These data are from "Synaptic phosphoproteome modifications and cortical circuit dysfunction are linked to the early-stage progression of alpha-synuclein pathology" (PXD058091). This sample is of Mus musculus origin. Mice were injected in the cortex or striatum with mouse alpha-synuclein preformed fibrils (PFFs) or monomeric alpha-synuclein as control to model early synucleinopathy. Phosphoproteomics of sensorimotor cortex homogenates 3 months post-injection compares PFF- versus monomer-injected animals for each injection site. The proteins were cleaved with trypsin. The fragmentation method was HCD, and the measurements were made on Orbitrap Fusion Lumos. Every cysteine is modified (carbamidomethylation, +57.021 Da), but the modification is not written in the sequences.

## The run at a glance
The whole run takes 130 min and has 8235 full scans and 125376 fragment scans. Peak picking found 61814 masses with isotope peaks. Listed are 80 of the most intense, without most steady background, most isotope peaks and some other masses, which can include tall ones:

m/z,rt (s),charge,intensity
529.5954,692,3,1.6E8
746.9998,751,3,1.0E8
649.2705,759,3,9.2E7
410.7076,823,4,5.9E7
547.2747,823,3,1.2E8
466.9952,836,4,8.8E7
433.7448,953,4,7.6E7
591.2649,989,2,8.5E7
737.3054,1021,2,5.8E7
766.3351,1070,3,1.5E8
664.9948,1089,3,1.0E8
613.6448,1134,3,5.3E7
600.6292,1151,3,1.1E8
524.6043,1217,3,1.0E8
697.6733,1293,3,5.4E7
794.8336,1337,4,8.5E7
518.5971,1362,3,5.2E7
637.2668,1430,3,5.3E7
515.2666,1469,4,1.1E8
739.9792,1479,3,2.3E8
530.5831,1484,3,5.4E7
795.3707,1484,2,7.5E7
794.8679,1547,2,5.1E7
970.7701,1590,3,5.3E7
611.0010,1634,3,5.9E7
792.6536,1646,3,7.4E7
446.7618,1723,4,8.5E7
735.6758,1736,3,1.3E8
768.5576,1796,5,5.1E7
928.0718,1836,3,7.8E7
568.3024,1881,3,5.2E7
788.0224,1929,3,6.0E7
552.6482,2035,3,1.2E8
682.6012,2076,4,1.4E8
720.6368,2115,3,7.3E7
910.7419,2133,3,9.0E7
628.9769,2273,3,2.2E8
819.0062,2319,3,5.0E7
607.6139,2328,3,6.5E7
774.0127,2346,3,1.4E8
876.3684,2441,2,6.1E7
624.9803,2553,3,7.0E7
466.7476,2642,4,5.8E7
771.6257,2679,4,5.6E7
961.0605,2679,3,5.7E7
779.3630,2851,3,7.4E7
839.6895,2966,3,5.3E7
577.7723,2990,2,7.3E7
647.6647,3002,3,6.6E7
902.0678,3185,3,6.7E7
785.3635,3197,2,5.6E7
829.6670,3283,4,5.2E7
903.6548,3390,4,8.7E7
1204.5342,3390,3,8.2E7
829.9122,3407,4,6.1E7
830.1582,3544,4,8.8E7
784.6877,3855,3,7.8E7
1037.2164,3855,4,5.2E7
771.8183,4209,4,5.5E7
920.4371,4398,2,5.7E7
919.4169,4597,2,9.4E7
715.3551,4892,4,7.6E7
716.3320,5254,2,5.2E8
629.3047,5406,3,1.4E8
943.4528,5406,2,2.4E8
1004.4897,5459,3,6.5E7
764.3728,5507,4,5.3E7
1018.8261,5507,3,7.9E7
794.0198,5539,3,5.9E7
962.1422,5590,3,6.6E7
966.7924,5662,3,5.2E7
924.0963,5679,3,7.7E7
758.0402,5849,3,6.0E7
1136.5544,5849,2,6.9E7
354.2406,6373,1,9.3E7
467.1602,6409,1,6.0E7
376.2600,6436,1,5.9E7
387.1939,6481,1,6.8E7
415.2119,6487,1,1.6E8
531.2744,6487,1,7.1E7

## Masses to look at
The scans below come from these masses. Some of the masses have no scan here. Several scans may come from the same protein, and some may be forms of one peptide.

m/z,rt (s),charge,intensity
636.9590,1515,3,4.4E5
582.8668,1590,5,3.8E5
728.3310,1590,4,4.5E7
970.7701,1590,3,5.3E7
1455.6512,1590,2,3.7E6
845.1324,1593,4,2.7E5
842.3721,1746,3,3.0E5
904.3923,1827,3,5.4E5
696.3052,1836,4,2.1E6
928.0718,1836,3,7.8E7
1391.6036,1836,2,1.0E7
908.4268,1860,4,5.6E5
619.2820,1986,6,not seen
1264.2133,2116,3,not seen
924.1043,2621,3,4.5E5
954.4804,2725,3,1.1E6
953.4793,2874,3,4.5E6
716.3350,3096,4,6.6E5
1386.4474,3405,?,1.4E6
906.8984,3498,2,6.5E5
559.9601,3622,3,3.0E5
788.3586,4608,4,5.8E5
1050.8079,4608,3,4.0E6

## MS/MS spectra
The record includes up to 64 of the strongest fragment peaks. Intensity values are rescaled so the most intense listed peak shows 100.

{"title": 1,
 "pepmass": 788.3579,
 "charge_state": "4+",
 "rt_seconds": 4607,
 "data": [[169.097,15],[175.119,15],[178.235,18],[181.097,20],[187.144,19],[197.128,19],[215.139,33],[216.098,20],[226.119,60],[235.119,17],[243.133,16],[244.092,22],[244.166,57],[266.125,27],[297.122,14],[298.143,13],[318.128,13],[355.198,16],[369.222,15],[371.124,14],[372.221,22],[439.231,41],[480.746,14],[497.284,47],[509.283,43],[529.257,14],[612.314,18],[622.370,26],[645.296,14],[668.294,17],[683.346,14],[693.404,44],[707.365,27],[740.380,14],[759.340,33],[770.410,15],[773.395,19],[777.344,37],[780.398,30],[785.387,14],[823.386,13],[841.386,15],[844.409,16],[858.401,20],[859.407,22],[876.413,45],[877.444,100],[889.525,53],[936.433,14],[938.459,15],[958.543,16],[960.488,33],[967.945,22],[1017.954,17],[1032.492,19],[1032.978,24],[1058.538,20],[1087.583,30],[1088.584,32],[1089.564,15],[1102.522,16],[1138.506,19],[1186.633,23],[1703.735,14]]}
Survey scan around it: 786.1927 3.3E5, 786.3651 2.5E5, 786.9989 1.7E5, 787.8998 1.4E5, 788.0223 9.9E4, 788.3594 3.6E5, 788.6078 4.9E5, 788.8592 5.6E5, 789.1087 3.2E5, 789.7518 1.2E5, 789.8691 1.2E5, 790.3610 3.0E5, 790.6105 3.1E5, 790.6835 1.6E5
Explained peaks: 187.144 (a2) | 197.128 (b2-H2O) | 215.139 (b2) | 244.166 (y2) | 318.128 (int(TES)) | 355.198 (y3-NH3) | 372.221 (y3) | 509.283 (y4) | 622.370 (y5) | 645.296 (b6-H2O) | 693.404 (y6) | 759.340 (b7-H2O) | 777.344 (b7) | 858.401 (b8-H2O) | 876.413 (b8) | 889.525 (y8) | 958.543 (y9-H3PO4) | 967.945 (y18-H3PO4 2+) | 1087.583 (y10-H3PO4) | 1088.584 (y10-H3PO4 isotope)
Possible peptides:
1) LTESMTNVLEGDSMDQDVES(ph)PVAIHQPK	strong
Protein: G protein-activated inward rectifier potassium channel 2 (Kcnj6, Q0VB45)

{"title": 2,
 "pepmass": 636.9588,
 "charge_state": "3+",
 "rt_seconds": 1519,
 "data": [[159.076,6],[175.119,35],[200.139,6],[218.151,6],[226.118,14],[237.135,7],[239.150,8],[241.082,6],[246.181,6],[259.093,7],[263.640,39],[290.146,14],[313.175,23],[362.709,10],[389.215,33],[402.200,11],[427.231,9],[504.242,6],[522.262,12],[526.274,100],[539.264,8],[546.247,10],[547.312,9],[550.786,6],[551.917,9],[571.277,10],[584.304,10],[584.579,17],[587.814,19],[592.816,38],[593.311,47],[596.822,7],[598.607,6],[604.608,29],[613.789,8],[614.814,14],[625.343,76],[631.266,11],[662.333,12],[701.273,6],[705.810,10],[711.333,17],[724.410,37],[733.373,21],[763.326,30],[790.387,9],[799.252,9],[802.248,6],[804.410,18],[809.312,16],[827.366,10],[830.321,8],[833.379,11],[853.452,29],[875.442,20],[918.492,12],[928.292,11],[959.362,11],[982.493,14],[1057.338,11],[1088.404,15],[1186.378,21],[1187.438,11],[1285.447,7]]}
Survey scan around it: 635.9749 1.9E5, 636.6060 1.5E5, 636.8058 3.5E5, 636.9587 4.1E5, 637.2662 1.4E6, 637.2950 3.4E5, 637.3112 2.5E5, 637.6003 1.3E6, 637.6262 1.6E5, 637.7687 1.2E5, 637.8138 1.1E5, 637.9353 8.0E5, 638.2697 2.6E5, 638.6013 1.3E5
Explained peaks: 159.076 (b2) | 246.181 (y2) | 504.242 (b10-H3PO4 2+) | 547.312 (y5) | 550.786 (y11 2+) | 551.917 (y15 3+) | 662.333 (y6) | 711.333 (b7-H3PO4) | 733.373 (y7) | 763.326 (y14 2+) | 804.410 (y8) | 809.312 (b7) | 827.366 (y15 2+) | 875.442 (y9)
Possible peptides:
1) GTPKES(ph)EPQAAADATEVK	strong
Protein: Brain acid soluble protein 1 (Basp1, Q91XV3)

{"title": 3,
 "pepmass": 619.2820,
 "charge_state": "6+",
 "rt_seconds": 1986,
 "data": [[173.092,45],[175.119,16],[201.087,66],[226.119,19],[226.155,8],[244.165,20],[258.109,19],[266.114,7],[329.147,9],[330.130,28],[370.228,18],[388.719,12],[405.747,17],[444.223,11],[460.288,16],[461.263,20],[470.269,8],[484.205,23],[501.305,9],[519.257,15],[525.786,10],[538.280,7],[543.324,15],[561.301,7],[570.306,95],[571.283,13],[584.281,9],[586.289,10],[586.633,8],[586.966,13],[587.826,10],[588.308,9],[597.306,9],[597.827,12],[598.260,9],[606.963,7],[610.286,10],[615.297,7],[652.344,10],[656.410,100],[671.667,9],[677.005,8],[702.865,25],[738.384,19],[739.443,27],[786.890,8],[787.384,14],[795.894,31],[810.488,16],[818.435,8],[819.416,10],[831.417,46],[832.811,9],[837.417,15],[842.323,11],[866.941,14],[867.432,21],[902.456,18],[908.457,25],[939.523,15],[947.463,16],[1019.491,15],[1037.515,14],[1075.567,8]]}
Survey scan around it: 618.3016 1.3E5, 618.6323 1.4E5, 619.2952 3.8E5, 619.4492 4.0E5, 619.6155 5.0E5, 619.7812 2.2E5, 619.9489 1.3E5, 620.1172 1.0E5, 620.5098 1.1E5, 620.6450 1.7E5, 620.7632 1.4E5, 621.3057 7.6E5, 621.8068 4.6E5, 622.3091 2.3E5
Explained peaks: 173.092 (a2) | 201.087 (b2) | 226.155 (y2-H2O) | 244.165 (y2) | 258.109 (b3) | 329.147 (b4) | 501.305 (y4) | 538.280 (y9 2+) | 587.826 (y10 2+) | 652.344 (y11 2+) | 677.005 (y19 3+) | 702.865 (y12 2+) | 738.384 (y13 2+) | 786.890 (y14-H2O 2+) | 787.384 (y14-NH3 2+) | 795.894 (y14 2+) | 818.435 (y7) | 831.417 (y15 2+) | 832.811 (b16-H2O 2+) | 866.941 (y16 2+) | 902.456 (y17 2+) | 947.463 (y8) | 1075.567 (y9)
Possible peptides:
1) AEGAGTEEEGT(ph)PKESEPQAAADATEVKESTEEKPK	weak
2) AEGAGTEEEGTPKES(ph)EPQAAADATEVKESTEEKPK	very weak
3) AEGAGT(ph)EEEGTPKESEPQAAADATEVKESTEEKPK	very weak
Too few site-determining ions to place the modification firmly.
Protein: Brain acid soluble protein 1 (Basp1, Q91XV3)

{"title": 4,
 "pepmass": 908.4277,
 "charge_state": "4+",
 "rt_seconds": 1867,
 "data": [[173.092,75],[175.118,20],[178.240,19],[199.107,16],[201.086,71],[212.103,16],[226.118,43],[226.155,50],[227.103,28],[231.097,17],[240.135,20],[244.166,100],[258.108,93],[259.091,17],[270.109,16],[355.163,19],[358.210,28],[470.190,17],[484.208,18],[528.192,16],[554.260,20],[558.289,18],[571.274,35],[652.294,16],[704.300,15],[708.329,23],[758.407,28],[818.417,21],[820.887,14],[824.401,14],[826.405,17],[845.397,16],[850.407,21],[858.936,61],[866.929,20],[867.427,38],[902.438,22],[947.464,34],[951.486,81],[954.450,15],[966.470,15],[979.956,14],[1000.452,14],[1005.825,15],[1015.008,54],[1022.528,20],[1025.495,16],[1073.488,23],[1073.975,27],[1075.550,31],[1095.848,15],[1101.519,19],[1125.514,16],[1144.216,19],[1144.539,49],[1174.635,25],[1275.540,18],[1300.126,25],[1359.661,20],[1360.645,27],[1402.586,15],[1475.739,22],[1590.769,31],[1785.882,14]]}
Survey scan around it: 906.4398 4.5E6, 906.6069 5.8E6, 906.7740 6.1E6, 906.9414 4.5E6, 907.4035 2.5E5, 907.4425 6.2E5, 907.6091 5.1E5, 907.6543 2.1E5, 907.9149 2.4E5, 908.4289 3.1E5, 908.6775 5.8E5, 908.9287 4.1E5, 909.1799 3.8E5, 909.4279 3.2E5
Explained peaks: 173.092 (a2) | 201.086 (b2) | 226.155 (y2-H2O) | 244.166 (y2) | 258.108 (b3) | 355.163 (int(EPQ)) | 571.274 (int(PKESE)) | 818.417 (y7) | 866.929 (y16 2+) | 867.427 (y16 2+ isotope) | 902.438 (y17 2+) | 947.464 (y8) | 966.470 (y18 2+) | 1005.825 (y28 3+) | 1015.008 (y19 2+) | 1075.550 (y9) | 1101.519 (y31 3+) | 1144.216 (y33 3+) | 1174.635 (y10) | 1300.126 (y24 2+) | 1475.739 (y13) | 1590.769 (y14) | 1785.882 (y17-H2O)
Possible peptides:
1) AEGAGTEEEGTPKESEPQAAADATEVKESTEEKPK	strong
Protein: Brain acid soluble protein 1 (Basp1, Q91XV3)

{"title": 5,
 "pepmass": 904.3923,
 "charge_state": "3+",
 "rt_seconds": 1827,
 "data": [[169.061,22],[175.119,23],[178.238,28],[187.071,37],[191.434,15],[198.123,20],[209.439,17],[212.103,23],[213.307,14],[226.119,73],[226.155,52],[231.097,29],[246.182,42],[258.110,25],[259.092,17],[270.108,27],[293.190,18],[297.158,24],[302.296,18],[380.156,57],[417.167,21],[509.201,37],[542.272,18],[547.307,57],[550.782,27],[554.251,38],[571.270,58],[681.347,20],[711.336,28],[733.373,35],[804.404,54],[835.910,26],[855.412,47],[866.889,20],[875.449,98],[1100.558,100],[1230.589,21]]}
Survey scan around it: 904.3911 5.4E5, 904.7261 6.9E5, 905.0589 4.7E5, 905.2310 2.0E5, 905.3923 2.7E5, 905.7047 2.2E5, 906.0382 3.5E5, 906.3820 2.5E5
Relative to scan 2, this peptide measures about 802.30 Da heavier. Recurring here: scan 2's y2, y5, y7, y8, y9 and y11 2+.
Explained peaks: 169.061 (b2-H2O) | 187.071 (b2) | 198.123 (int(PQ-CO)) | 226.119 (int(PQ)) | 226.155 (int(PK)) | 231.097 (int(TE)) | 246.182 (y2) | 258.110 (b3) | 259.092 (int(EE)) | 297.158 (int(PQA)) | 542.272 (y11-NH3 2+) | 547.307 (y5) | 550.782 (y11 2+) | 571.270 (int(PKESE)) | 733.373 (y7) | 804.404 (y8) | 835.910 (y16 2+) | 875.449 (y9) | 1100.558 (y11)
Possible peptides:
1) EGAGTEEEGT(ph)PKESEPQAAADATEVK	weak
2) EGAGT(ph)EEEGTPKESEPQAAADATEVK	very weak
Too few site-determining ions to place the modification firmly.
Protein: Brain acid soluble protein 1 (Basp1, Q91XV3)

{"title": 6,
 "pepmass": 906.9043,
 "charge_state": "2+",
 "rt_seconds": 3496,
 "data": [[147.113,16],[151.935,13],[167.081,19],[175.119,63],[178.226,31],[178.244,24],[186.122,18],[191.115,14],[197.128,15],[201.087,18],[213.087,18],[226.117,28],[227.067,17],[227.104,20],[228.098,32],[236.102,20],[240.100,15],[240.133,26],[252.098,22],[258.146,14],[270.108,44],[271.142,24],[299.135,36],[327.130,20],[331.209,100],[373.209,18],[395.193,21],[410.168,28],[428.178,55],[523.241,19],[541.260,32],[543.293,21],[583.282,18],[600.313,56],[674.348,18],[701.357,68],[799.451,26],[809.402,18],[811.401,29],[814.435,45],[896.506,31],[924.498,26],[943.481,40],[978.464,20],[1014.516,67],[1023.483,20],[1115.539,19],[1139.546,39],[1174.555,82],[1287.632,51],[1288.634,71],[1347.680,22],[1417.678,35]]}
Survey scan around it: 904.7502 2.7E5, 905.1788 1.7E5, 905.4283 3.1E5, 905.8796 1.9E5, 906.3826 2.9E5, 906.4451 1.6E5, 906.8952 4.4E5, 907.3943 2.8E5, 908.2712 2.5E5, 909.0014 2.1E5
Explained peaks: 175.119 (y1) | 201.087 (int(AE)) | 213.087 (int(PD)) | 228.098 (b3-H3PO4) | 270.108 (int(GPD)) | 299.135 (b4-H3PO4) | 327.130 (int(GPDG)) | 331.209 (y3) | 428.178 (b5-H3PO4) | 541.260 (b6-H3PO4) | 543.293 (y5) | 583.282 (y6-NH3) | 600.313 (y6) | 701.357 (y7) | 814.435 (y8) | 943.481 (y9) | 1014.516 (y10) | 1174.555 (y11) | 1287.632 (y12) | 1288.634 (y12 isotope)
Possible peptides:
1) TGS(ph)AELCAEITGPDGVR	moderate
2) T(ph)GSAELCAEITGPDGVR	very weak
Too few site-determining ions to place the modification firmly.
Protein: Tripartite motif-containing protein 3 (Trim3, Q9R1R2)

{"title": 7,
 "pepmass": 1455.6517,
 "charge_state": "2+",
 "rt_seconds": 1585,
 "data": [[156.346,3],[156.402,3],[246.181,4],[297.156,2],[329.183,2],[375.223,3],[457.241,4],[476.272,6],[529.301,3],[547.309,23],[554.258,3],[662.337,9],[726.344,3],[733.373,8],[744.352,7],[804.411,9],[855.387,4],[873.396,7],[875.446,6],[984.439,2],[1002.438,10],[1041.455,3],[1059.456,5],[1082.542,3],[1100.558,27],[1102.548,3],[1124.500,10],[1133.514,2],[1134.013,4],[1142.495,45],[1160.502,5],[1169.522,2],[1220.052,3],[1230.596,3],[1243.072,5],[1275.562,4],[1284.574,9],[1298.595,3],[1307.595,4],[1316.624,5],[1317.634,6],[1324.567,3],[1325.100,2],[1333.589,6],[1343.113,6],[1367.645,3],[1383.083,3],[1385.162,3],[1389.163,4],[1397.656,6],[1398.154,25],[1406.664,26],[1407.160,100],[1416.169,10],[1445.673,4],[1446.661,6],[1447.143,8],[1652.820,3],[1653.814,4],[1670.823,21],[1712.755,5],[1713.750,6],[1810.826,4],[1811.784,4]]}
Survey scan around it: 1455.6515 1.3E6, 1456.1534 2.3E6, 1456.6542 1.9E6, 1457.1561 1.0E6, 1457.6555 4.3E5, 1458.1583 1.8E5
Relative to scan 2, this peptide measures about 1001.43 Da heavier. Shared peaks include that scan's y2, y5, y6, y7, y8 and y9.
Explained peaks: 246.181 (y2) | 297.156 (int(PQA)) | 329.183 (b3) | 375.223 (y3) | 457.241 (b5) | 476.272 (y4) | 529.301 (y5-H2O) | 547.309 (y5) | 554.258 (int(PQAAAD)) | 662.337 (y6) | 726.344 (b8-H2O) | 733.373 (y7) | 744.352 (b8) | 804.411 (y8) | 855.387 (b9-H2O) | 873.396 (b9) | 875.446 (y9) | 1002.438 (b10) | 1041.455 (b11-H2O) | 1059.456 (b11) | 1082.542 (y11-H2O) | 1100.558 (y11) | 1133.514 (b23-H3PO4 2+) | 1134.013 (b23-H3PO4 2+ isotope) | 1142.495 (b12-H3PO4) | 1316.624 (y13) | 1317.634 (y13 isotope) | 1367.645 (b14-H3PO4) | 1383.083 (y27-NH3 2+) | 1406.664 (precursor-H3PO4 2+) | 1445.673 (y14) | 1447.143 (precursor-NH3 2+) | 1652.820 (y16-H2O) | 1653.814 (y16-H2O isotope) | 1670.823 (y16) | 1712.755 (b17-H3PO4) | 1713.750 (b17-H3PO4 isotope)
Possible peptides:
1) KAEGAGTEEEGT(ph)PKESEPQAAADATEVK	very strong
Protein: Brain acid soluble protein 1 (Basp1, Q91XV3)

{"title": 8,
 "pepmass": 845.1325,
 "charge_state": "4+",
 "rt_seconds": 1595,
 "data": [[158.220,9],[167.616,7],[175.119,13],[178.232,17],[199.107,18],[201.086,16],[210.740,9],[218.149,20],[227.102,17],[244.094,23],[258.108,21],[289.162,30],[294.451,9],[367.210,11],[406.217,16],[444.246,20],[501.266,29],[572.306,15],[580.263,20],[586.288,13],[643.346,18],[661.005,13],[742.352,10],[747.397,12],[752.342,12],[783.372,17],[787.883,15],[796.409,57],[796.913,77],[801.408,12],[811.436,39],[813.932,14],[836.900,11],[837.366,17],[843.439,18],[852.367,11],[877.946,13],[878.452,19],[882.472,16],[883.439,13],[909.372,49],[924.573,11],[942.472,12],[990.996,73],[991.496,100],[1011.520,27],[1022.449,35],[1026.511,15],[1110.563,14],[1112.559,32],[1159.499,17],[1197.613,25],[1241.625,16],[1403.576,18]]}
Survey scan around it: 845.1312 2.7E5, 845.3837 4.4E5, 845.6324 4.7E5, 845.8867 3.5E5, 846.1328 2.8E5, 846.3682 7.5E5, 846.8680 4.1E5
Explained peaks: 218.149 (y2) | 244.094 (int(ADG)) | 258.108 (b3) | 406.217 (y9 2+) | 444.246 (y4) | 501.266 (y5) | 572.306 (y6) | 643.346 (y7) | 661.005 (y20 3+) | 811.436 (y9) | 877.946 (y18 2+) | 878.452 (y18 2+ isotope) | 882.472 (y10) | 942.472 (y19 2+) | 990.996 (y20 2+) | 991.496 (y20 2+ isotope) | 1011.520 (y11) | 1026.511 (y21 2+) | 1112.559 (y12)
Possible peptides:
1) AGEASAES(ph)TGAADGAAPEEGEAKKTEAPAAAGPEAK	very weak
2) AGEAS(ph)AESTGAADGAAPEEGEAKKTEAPAAAGPEAK	very weak
3) AGEASAEST(ph)GAADGAAPEEGEAKKTEAPAAAGPEAK	very weak
Too few site-determining ions to place the modification firmly.
Protein: Brain acid soluble protein 1 (Basp1, Q91XV3)

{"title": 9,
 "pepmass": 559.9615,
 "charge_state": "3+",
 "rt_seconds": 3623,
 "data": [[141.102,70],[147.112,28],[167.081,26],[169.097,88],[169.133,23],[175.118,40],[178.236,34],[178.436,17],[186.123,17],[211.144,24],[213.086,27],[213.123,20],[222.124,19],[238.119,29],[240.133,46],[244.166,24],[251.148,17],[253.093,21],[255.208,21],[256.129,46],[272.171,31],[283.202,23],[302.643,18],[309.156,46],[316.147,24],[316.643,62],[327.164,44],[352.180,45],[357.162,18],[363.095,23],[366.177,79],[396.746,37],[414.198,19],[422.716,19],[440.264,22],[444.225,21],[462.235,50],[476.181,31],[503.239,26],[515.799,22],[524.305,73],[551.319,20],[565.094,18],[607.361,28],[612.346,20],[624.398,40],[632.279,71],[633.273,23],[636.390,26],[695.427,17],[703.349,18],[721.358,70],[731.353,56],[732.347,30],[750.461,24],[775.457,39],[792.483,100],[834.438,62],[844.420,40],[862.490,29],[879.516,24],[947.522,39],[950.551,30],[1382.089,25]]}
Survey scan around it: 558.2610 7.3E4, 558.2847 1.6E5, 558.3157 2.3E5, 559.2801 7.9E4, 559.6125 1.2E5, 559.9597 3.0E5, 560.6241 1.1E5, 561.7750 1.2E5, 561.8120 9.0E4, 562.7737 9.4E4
Explained peaks: 147.112 (y1) | 253.093 (b2) | 316.643 (b5 2+) | 352.180 (y6-H2O 2+) | 363.095 (int(CSD)) | 366.177 (b3) | 422.716 (b7 2+) | 476.181 (int(LCSD)) | 503.239 (b4) | 632.279 (b5) | 703.349 (y6-H2O) | 721.358 (y6) | 731.353 (b6) | 834.438 (y7) | 947.522 (y8)
Possible peptides:
1) DHLHEVLLCSDLVK	very strong
Protein: MICOS complex subunit Mic25 (Chchd6, Q91VN4)

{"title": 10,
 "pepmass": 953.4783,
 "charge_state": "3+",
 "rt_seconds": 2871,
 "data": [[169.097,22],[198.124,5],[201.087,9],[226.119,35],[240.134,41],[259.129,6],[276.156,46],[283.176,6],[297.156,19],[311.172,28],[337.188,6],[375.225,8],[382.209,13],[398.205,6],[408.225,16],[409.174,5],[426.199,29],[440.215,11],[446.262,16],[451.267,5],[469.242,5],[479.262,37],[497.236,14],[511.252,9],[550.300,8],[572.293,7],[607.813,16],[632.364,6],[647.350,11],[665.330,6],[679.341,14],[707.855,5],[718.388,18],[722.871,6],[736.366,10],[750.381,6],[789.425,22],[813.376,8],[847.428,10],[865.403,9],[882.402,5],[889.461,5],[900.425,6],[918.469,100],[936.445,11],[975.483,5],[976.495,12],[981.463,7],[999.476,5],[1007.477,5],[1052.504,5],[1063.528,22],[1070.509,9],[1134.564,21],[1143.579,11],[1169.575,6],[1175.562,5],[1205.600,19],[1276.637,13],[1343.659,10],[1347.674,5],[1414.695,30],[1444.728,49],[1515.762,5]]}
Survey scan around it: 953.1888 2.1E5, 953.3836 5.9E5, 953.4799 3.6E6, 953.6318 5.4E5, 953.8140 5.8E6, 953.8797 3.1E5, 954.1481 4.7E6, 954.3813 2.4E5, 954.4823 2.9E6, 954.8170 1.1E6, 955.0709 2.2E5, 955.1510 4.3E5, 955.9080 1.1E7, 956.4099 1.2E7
Explained peaks: 169.097 (b2) | 198.124 (int(PQ-CO)) | 201.087 (int(AE)) | 226.119 (int(PQ)) | 240.134 (b3) | 259.129 (y2-NH3) | 276.156 (y2) | 297.156 (int(PQA)) | 311.172 (int(APAA)) | 337.188 (b4) | 375.225 (y3) | 382.209 (int(PAAAA)) | 408.225 (b5) | 426.199 (int(AEPQ)) | 440.215 (int(PAAAE)) | 446.262 (y4) | 451.267 (a6) | 469.242 (int(PAAAAS)) | 479.262 (b6) | 497.236 (int(PQAEA)) | 632.364 (y6) | 647.350 (b8) | 665.330 (y14-H2O 2+) | 718.388 (b9) | 722.871 (y15 2+) | 789.425 (b10) | 889.461 (y8) | 918.469 (b11) | 976.495 (y9) | 1063.528 (y10) | 1134.564 (y11) | 1143.579 (b13) | 1205.600 (y12) | 1276.637 (y13) | 1343.659 (b15) | 1347.674 (y14) | 1414.695 (b16) | 1444.728 (y15) | 1515.762 (y16)
Possible peptides:
1) APAPAAPAAAEPQAEAPAAAASSEQSVAVKE	very strong
Protein: Brain acid soluble protein 1 (Basp1, Q91XV3)

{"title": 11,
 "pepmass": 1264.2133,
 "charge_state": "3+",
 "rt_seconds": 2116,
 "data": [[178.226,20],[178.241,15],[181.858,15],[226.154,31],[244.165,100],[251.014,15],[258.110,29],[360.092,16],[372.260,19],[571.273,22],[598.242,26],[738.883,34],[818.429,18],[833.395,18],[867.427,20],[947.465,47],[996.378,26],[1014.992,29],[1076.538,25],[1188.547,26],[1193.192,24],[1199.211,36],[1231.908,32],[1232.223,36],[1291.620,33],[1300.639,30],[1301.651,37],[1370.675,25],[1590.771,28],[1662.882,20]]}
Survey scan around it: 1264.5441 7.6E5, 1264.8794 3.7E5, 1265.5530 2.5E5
Explained peaks: 226.154 (y2-H2O) | 244.165 (y2) | 258.110 (b3) | 372.260 (y3) | 598.242 (b7-H2O) | 818.429 (y7) | 947.465 (y8) | 1014.992 (y19 2+) | 1291.620 (y23 2+) | 1590.771 (y14)
Possible peptides:
1) AEGAGTEEEGT(ph)PKES(ph)EPQAAADATEVKESTEEKPK	very weak
2) AEGAGT(ph)EEEGT(ph)PKESEPQAAADATEVKESTEEKPK	very weak
3) AEGAGT(ph)EEEGTPKES(ph)EPQAAADATEVKESTEEKPK	very weak
Too few site-determining ions to place the modification firmly.
Protein: Brain acid soluble protein 1 (Basp1, Q91XV3), if the peptide is right

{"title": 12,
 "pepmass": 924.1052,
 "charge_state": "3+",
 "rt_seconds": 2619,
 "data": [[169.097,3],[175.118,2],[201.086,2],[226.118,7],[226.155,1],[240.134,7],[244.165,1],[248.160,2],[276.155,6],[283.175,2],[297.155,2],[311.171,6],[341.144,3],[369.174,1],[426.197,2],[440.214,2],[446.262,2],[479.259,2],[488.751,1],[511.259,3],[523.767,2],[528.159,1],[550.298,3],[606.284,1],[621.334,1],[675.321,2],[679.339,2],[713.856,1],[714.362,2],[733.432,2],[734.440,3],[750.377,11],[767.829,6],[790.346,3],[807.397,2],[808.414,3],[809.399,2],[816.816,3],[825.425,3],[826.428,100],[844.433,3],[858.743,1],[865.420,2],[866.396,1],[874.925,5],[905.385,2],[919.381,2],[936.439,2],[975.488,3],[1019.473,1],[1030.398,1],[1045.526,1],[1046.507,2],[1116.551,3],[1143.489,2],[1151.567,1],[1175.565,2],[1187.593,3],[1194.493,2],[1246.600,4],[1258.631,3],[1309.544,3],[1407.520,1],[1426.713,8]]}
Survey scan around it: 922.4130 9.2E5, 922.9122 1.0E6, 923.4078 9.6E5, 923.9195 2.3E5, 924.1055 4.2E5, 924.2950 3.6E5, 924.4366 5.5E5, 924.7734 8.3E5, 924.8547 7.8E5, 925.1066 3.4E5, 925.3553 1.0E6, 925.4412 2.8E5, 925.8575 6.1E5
Explained peaks: 169.097 (b2) | 240.134 (b3) | 276.155 (y2) | 283.175 (a4) | 297.155 (int(PQA)) | 311.171 (b4) | 369.174 (int(AAEP)) | 426.197 (int(AEPQ)) | 440.214 (int(PAAAE)) | 446.262 (y4) | 479.259 (b6) | 550.298 (b7) | 621.334 (b8) | 713.856 (y15-H3PO4 2+) | 714.362 (y15-H3PO4 2+ isotope) | 750.377 (b9) | 975.488 (b11) | 1116.551 (y11-H3PO4) | 1143.489 (y10) | 1175.565 (b13) | 1187.593 (y12-H3PO4) | 1246.600 (b14) | 1258.631 (y13-H3PO4) | 1426.713 (y15-H3PO4)
Possible peptides:
1) APAAPAAAEPQAEAPAAAASSEQS(ph)VAVKE	weak
2) APAAPAAAEPQAEAPAAAAS(ph)SEQSVAVKE	very weak
3) APAAPAAAEPQAEAPAAAASS(ph)EQSVAVKE	very weak
Too few site-determining ions to place the modification firmly.
Protein: Brain acid soluble protein 1 (Basp1, Q91XV3)

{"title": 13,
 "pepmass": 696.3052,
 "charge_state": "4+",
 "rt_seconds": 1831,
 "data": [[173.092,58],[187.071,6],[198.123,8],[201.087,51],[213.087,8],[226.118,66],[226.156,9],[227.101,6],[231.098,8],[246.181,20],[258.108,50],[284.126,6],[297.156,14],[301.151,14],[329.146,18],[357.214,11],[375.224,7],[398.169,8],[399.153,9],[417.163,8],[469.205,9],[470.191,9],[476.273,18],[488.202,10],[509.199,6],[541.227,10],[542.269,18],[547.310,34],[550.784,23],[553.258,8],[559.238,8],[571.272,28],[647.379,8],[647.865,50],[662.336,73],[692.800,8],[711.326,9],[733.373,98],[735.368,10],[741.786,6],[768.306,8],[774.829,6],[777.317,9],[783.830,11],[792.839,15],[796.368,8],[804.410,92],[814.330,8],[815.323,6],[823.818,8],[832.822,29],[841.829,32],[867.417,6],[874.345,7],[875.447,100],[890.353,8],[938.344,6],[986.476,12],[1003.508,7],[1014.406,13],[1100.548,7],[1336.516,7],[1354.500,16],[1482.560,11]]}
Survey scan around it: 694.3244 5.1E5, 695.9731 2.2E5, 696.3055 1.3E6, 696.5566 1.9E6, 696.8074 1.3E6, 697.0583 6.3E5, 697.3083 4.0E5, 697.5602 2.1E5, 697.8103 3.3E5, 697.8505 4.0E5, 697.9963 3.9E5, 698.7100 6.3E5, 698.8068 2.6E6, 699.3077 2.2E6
Relative to scan 7, this peptide measures about 128.10 Da lighter. Shared peaks include scan 7's y2, y3, y4, y5, y6, y7, y8 and y9. Shifted by that mass: scan 7's b3 to 201.087 (b2 here), b5 to 329.146 (b4 here), b10 to 874.345 (b9 here).
Explained peaks: 173.092 (a2) | 187.071 (int(EG)) | 198.123 (int(PQ-CO)) | 201.087 (b2) | 213.087 (int(TE-H2O)) | 226.118 (int(PQ)) | 226.156 (int(PK)) | 227.101 (int(EP)) | 231.098 (int(TE)) | 246.181 (y2) | 258.108 (b3) | 297.156 (int(PQA)) | 301.151 (a4) | 329.146 (b4) | 357.214 (y3-H2O) | 375.224 (y3) | 417.163 (int(GTEE)) | 469.205 (b6-H2O) | 476.273 (y4) | 542.269 (y11-NH3 2+) | 547.310 (y5) | 550.784 (y11 2+) | 571.272 (int(PKESE)) | 662.336 (y6) | 733.373 (y7) | 768.306 (b15-H2O 2+) | 792.839 (b16-H3PO4 2+) | 804.410 (y8) | 832.822 (b16-H2O 2+) | 841.829 (b16 2+) | 874.345 (b9) | 875.447 (y9) | 890.353 (b17 2+) | 986.476 (y10-NH3) | 1003.508 (y10) | 1014.406 (b11-H3PO4)
Possible peptides:
1) AEGAGTEEEGT(ph)PKESEPQAAADATEVK	strong
2) AEGAGTEEEGTPKES(ph)EPQAAADATEVK	very weak
Too few site-determining ions to place the modification firmly.
Protein: Brain acid soluble protein 1 (Basp1, Q91XV3)

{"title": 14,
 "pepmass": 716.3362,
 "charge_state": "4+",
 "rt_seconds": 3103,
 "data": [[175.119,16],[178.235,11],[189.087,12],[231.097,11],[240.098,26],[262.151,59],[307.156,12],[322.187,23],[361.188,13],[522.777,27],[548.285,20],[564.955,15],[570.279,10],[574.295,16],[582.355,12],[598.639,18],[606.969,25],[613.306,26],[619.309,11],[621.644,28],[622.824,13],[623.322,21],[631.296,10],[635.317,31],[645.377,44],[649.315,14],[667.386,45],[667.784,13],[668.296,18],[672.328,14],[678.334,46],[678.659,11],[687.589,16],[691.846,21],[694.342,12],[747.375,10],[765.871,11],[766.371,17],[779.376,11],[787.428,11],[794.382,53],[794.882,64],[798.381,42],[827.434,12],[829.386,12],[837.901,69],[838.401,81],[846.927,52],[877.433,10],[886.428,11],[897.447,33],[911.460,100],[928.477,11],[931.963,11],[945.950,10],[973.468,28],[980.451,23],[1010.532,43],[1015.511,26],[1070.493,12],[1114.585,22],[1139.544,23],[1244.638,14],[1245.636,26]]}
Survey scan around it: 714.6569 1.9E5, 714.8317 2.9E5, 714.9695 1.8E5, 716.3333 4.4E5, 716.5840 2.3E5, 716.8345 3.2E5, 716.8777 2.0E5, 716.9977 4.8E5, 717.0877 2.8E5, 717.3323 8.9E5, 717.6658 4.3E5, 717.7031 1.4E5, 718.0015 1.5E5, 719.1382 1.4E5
Explained peaks: 175.119 (y1) | 322.187 (y2) | 548.285 (y4) | 574.295 (y9 2+) | 622.824 (y10 2+) | 635.317 (y5) | 691.846 (precursor-H3PO4 4+) | 765.871 (y13 2+) | 766.371 (y13 2+ isotope) | 787.428 (b7) | 794.382 (y14 2+) | 794.882 (y14 2+ isotope) | 798.381 (y6) | 829.386 (y15-NH3 2+) | 837.901 (y15 2+) | 838.401 (y15 2+ isotope) | 911.460 (y7) | 945.950 (y17-H2O 2+) | 1010.532 (y8) | 1244.638 (y10)
Possible peptides:
1) KKNVTESS(ph)SFSGGDNPHVLYSPEFR	weak
2) KKNVTESSS(ph)FSGGDNPHVLYSPEFR	weak
3) KKNVTES(ph)SSFSGGDNPHVLYSPEFR	very weak
4) KKNVT(ph)ESSSFSGGDNPHVLYSPEFR	very weak
Too few site-determining ions to place the modification firmly.
Protein: Myelin-associated glycoprotein (Mag, P20917)

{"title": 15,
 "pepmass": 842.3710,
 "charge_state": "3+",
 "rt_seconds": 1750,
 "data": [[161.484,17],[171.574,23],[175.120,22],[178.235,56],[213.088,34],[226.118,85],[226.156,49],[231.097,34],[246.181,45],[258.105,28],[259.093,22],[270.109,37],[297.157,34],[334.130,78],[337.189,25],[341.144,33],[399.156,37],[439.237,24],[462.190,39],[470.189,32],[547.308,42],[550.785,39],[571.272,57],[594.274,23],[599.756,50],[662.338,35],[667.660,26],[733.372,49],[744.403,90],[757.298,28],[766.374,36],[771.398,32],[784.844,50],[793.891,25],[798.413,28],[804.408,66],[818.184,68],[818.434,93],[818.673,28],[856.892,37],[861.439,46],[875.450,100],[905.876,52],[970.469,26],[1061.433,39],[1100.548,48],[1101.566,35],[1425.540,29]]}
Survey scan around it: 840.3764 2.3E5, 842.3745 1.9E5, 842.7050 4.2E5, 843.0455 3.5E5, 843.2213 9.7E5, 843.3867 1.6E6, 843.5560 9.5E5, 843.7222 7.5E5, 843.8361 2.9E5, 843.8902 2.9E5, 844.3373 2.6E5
Against scan 13, the neutral mass is about 257.10 Da lighter. Shared peaks include scan 13's y2, y5, y6, y7, y8, y9 and y11 2+.
Explained peaks: 246.181 (y2) | 297.157 (int(PQA)) | 341.144 (b4-H2O) | 470.189 (b5-H2O) | 547.308 (y5) | 550.785 (y11 2+) | 571.272 (int(PKESE)) | 662.338 (y6) | 733.372 (y7) | 757.298 (b8-H3PO4) | 804.408 (y8) | 875.450 (y9) | 970.469 (y19-H3PO4 2+) | 1100.548 (y11) | 1425.540 (b13)
Possible peptides:
1) AGTEEEGT(ph)PKESEPQAAADATEVK	moderate
2) AGT(ph)EEEGTPKESEPQAAADATEVK	very weak
3) AGTEEEGTPKES(ph)EPQAAADATEVK	very weak
Too few site-determining ions to place the modification firmly.
Protein: Brain acid soluble protein 1 (Basp1, Q91XV3)

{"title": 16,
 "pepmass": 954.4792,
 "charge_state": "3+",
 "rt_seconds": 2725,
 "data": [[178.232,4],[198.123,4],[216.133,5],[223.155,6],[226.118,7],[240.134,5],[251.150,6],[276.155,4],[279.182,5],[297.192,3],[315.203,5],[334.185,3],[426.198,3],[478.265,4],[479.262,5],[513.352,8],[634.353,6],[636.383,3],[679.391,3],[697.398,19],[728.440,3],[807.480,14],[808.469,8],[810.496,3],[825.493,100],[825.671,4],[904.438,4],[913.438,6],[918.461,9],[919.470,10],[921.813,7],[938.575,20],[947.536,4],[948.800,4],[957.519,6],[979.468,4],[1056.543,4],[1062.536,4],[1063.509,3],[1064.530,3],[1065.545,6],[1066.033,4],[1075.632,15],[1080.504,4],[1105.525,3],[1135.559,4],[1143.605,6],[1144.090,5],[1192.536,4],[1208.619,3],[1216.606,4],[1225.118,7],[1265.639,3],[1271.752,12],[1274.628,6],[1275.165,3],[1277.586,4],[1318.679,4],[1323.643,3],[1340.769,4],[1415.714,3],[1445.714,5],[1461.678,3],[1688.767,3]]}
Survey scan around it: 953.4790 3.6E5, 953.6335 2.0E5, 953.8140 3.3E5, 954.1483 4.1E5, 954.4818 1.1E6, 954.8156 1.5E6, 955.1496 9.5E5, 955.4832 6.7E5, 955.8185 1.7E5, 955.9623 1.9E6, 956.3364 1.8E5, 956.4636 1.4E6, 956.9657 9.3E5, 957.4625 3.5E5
Explained peaks: 198.123 (b2-H2O) | 216.133 (b2) | 223.155 (int(HI-CO)) | 226.118 (int(QP)) | 251.150 (int(HI)) | 297.192 (b3-H2O) | 315.203 (b3) | 334.185 (int(PVH)) | 478.265 (b4) | 513.352 (y4) | 634.353 (b6) | 636.383 (y11 2+) | 728.440 (y6) | 807.480 (y7-H2O) | 808.469 (y7-NH3) | 825.493 (y7) | 913.438 (b17-H3PO4 2+) | 921.813 (precursor-H3PO4 3+) | 938.575 (y8) | 948.800 (precursor-NH3 3+) | 957.519 (y17-H3PO4 2+) | 979.468 (b9) | 1065.545 (y19-H3PO4 2+) | 1075.632 (y9) | 1105.525 (y19-H2O 2+) | 1225.118 (y22-H3PO4 2+) | 1271.752 (y11) | 1277.586 (b12-H2O) | 1323.643 (y23 2+) | 1340.769 (y12-H3PO4)
Possible peptides:
1) KSVYGVTDETQSQS(ph)PVHIPSQPIRK	strong
2) KSVYGVTDETQS(ph)QSPVHIPSQPIRK	very weak
Too few site-determining ions to place the modification firmly.
Protein: Regulator of G-protein signaling 6 (Rgs6, Q9Z2H2)

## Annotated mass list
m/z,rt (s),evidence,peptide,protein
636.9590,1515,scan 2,GTPKES(ph)EPQAAADATEVK,Basp1
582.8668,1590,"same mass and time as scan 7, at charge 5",KAEGAGTEEEGT(ph)PKESEPQAAADATEVK,Basp1
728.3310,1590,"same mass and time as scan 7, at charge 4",KAEGAGTEEEGT(ph)PKESEPQAAADATEVK,Basp1
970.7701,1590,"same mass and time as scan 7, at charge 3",KAEGAGTEEEGT(ph)PKESEPQAAADATEVK,Basp1
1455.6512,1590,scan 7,KAEGAGTEEEGT(ph)PKESEPQAAADATEVK,Basp1
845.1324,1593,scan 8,AGEASAES(ph)TGAADGAAPEEGEAKKTEAPAAAGPEAK (site uncertain),Basp1
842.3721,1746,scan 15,AGTEEEGT(ph)PKESEPQAAADATEVK (site uncertain),Basp1
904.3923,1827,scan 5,EGAGTEEEGT(ph)PKESEPQAAADATEVK (site uncertain),Basp1
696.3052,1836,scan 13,AEGAGTEEEGT(ph)PKESEPQAAADATEVK (site uncertain),Basp1
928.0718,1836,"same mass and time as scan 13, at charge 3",AEGAGTEEEGT(ph)PKESEPQAAADATEVK (site uncertain),Basp1
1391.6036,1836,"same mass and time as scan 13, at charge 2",AEGAGTEEEGT(ph)PKESEPQAAADATEVK (site uncertain),Basp1
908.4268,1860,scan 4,AEGAGTEEEGTPKESEPQAAADATEVKESTEEKPK,Basp1
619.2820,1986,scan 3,AEGAGTEEEGT(ph)PKESEPQAAADATEVKESTEEKPK (site uncertain),Basp1
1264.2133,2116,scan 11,AEGAGTEEEGT(ph)PKES(ph)EPQAAADATEVKESTEEKPK (only a guess),"Basp1, if the peptide is right"
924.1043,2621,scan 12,APAAPAAAEPQAEAPAAAASSEQS(ph)VAVKE (site uncertain),Basp1
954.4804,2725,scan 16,KSVYGVTDETQSQS(ph)PVHIPSQPIRK (site uncertain),Rgs6
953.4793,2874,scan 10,APAPAAPAAAEPQAEAPAAAASSEQSVAVKE,Basp1
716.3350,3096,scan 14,KKNVTESS(ph)SFSGGDNPHVLYSPEFR (site uncertain),Mag
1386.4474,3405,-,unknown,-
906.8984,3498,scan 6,TGS(ph)AELCAEITGPDGVR (site uncertain),Trim3
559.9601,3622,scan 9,DHLHEVLLCSDLVK,Chchd6
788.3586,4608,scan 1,LTESMTNVLEGDSMDQDVES(ph)PVAIHQPK,Kcnj6
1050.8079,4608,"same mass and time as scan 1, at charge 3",LTESMTNVLEGDSMDQDVES(ph)PVAIHQPK,Kcnj6

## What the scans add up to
- Scans 2, 3, 4, 5, 7, 8, 10, 12, 13 and 15: 9 peptides of Brain acid soluble protein 1 (Basp1, Q91XV3). These scans cover residues 25-60, 124-159 and 196-226 of its 226 residues. Scan 11 may belong here too.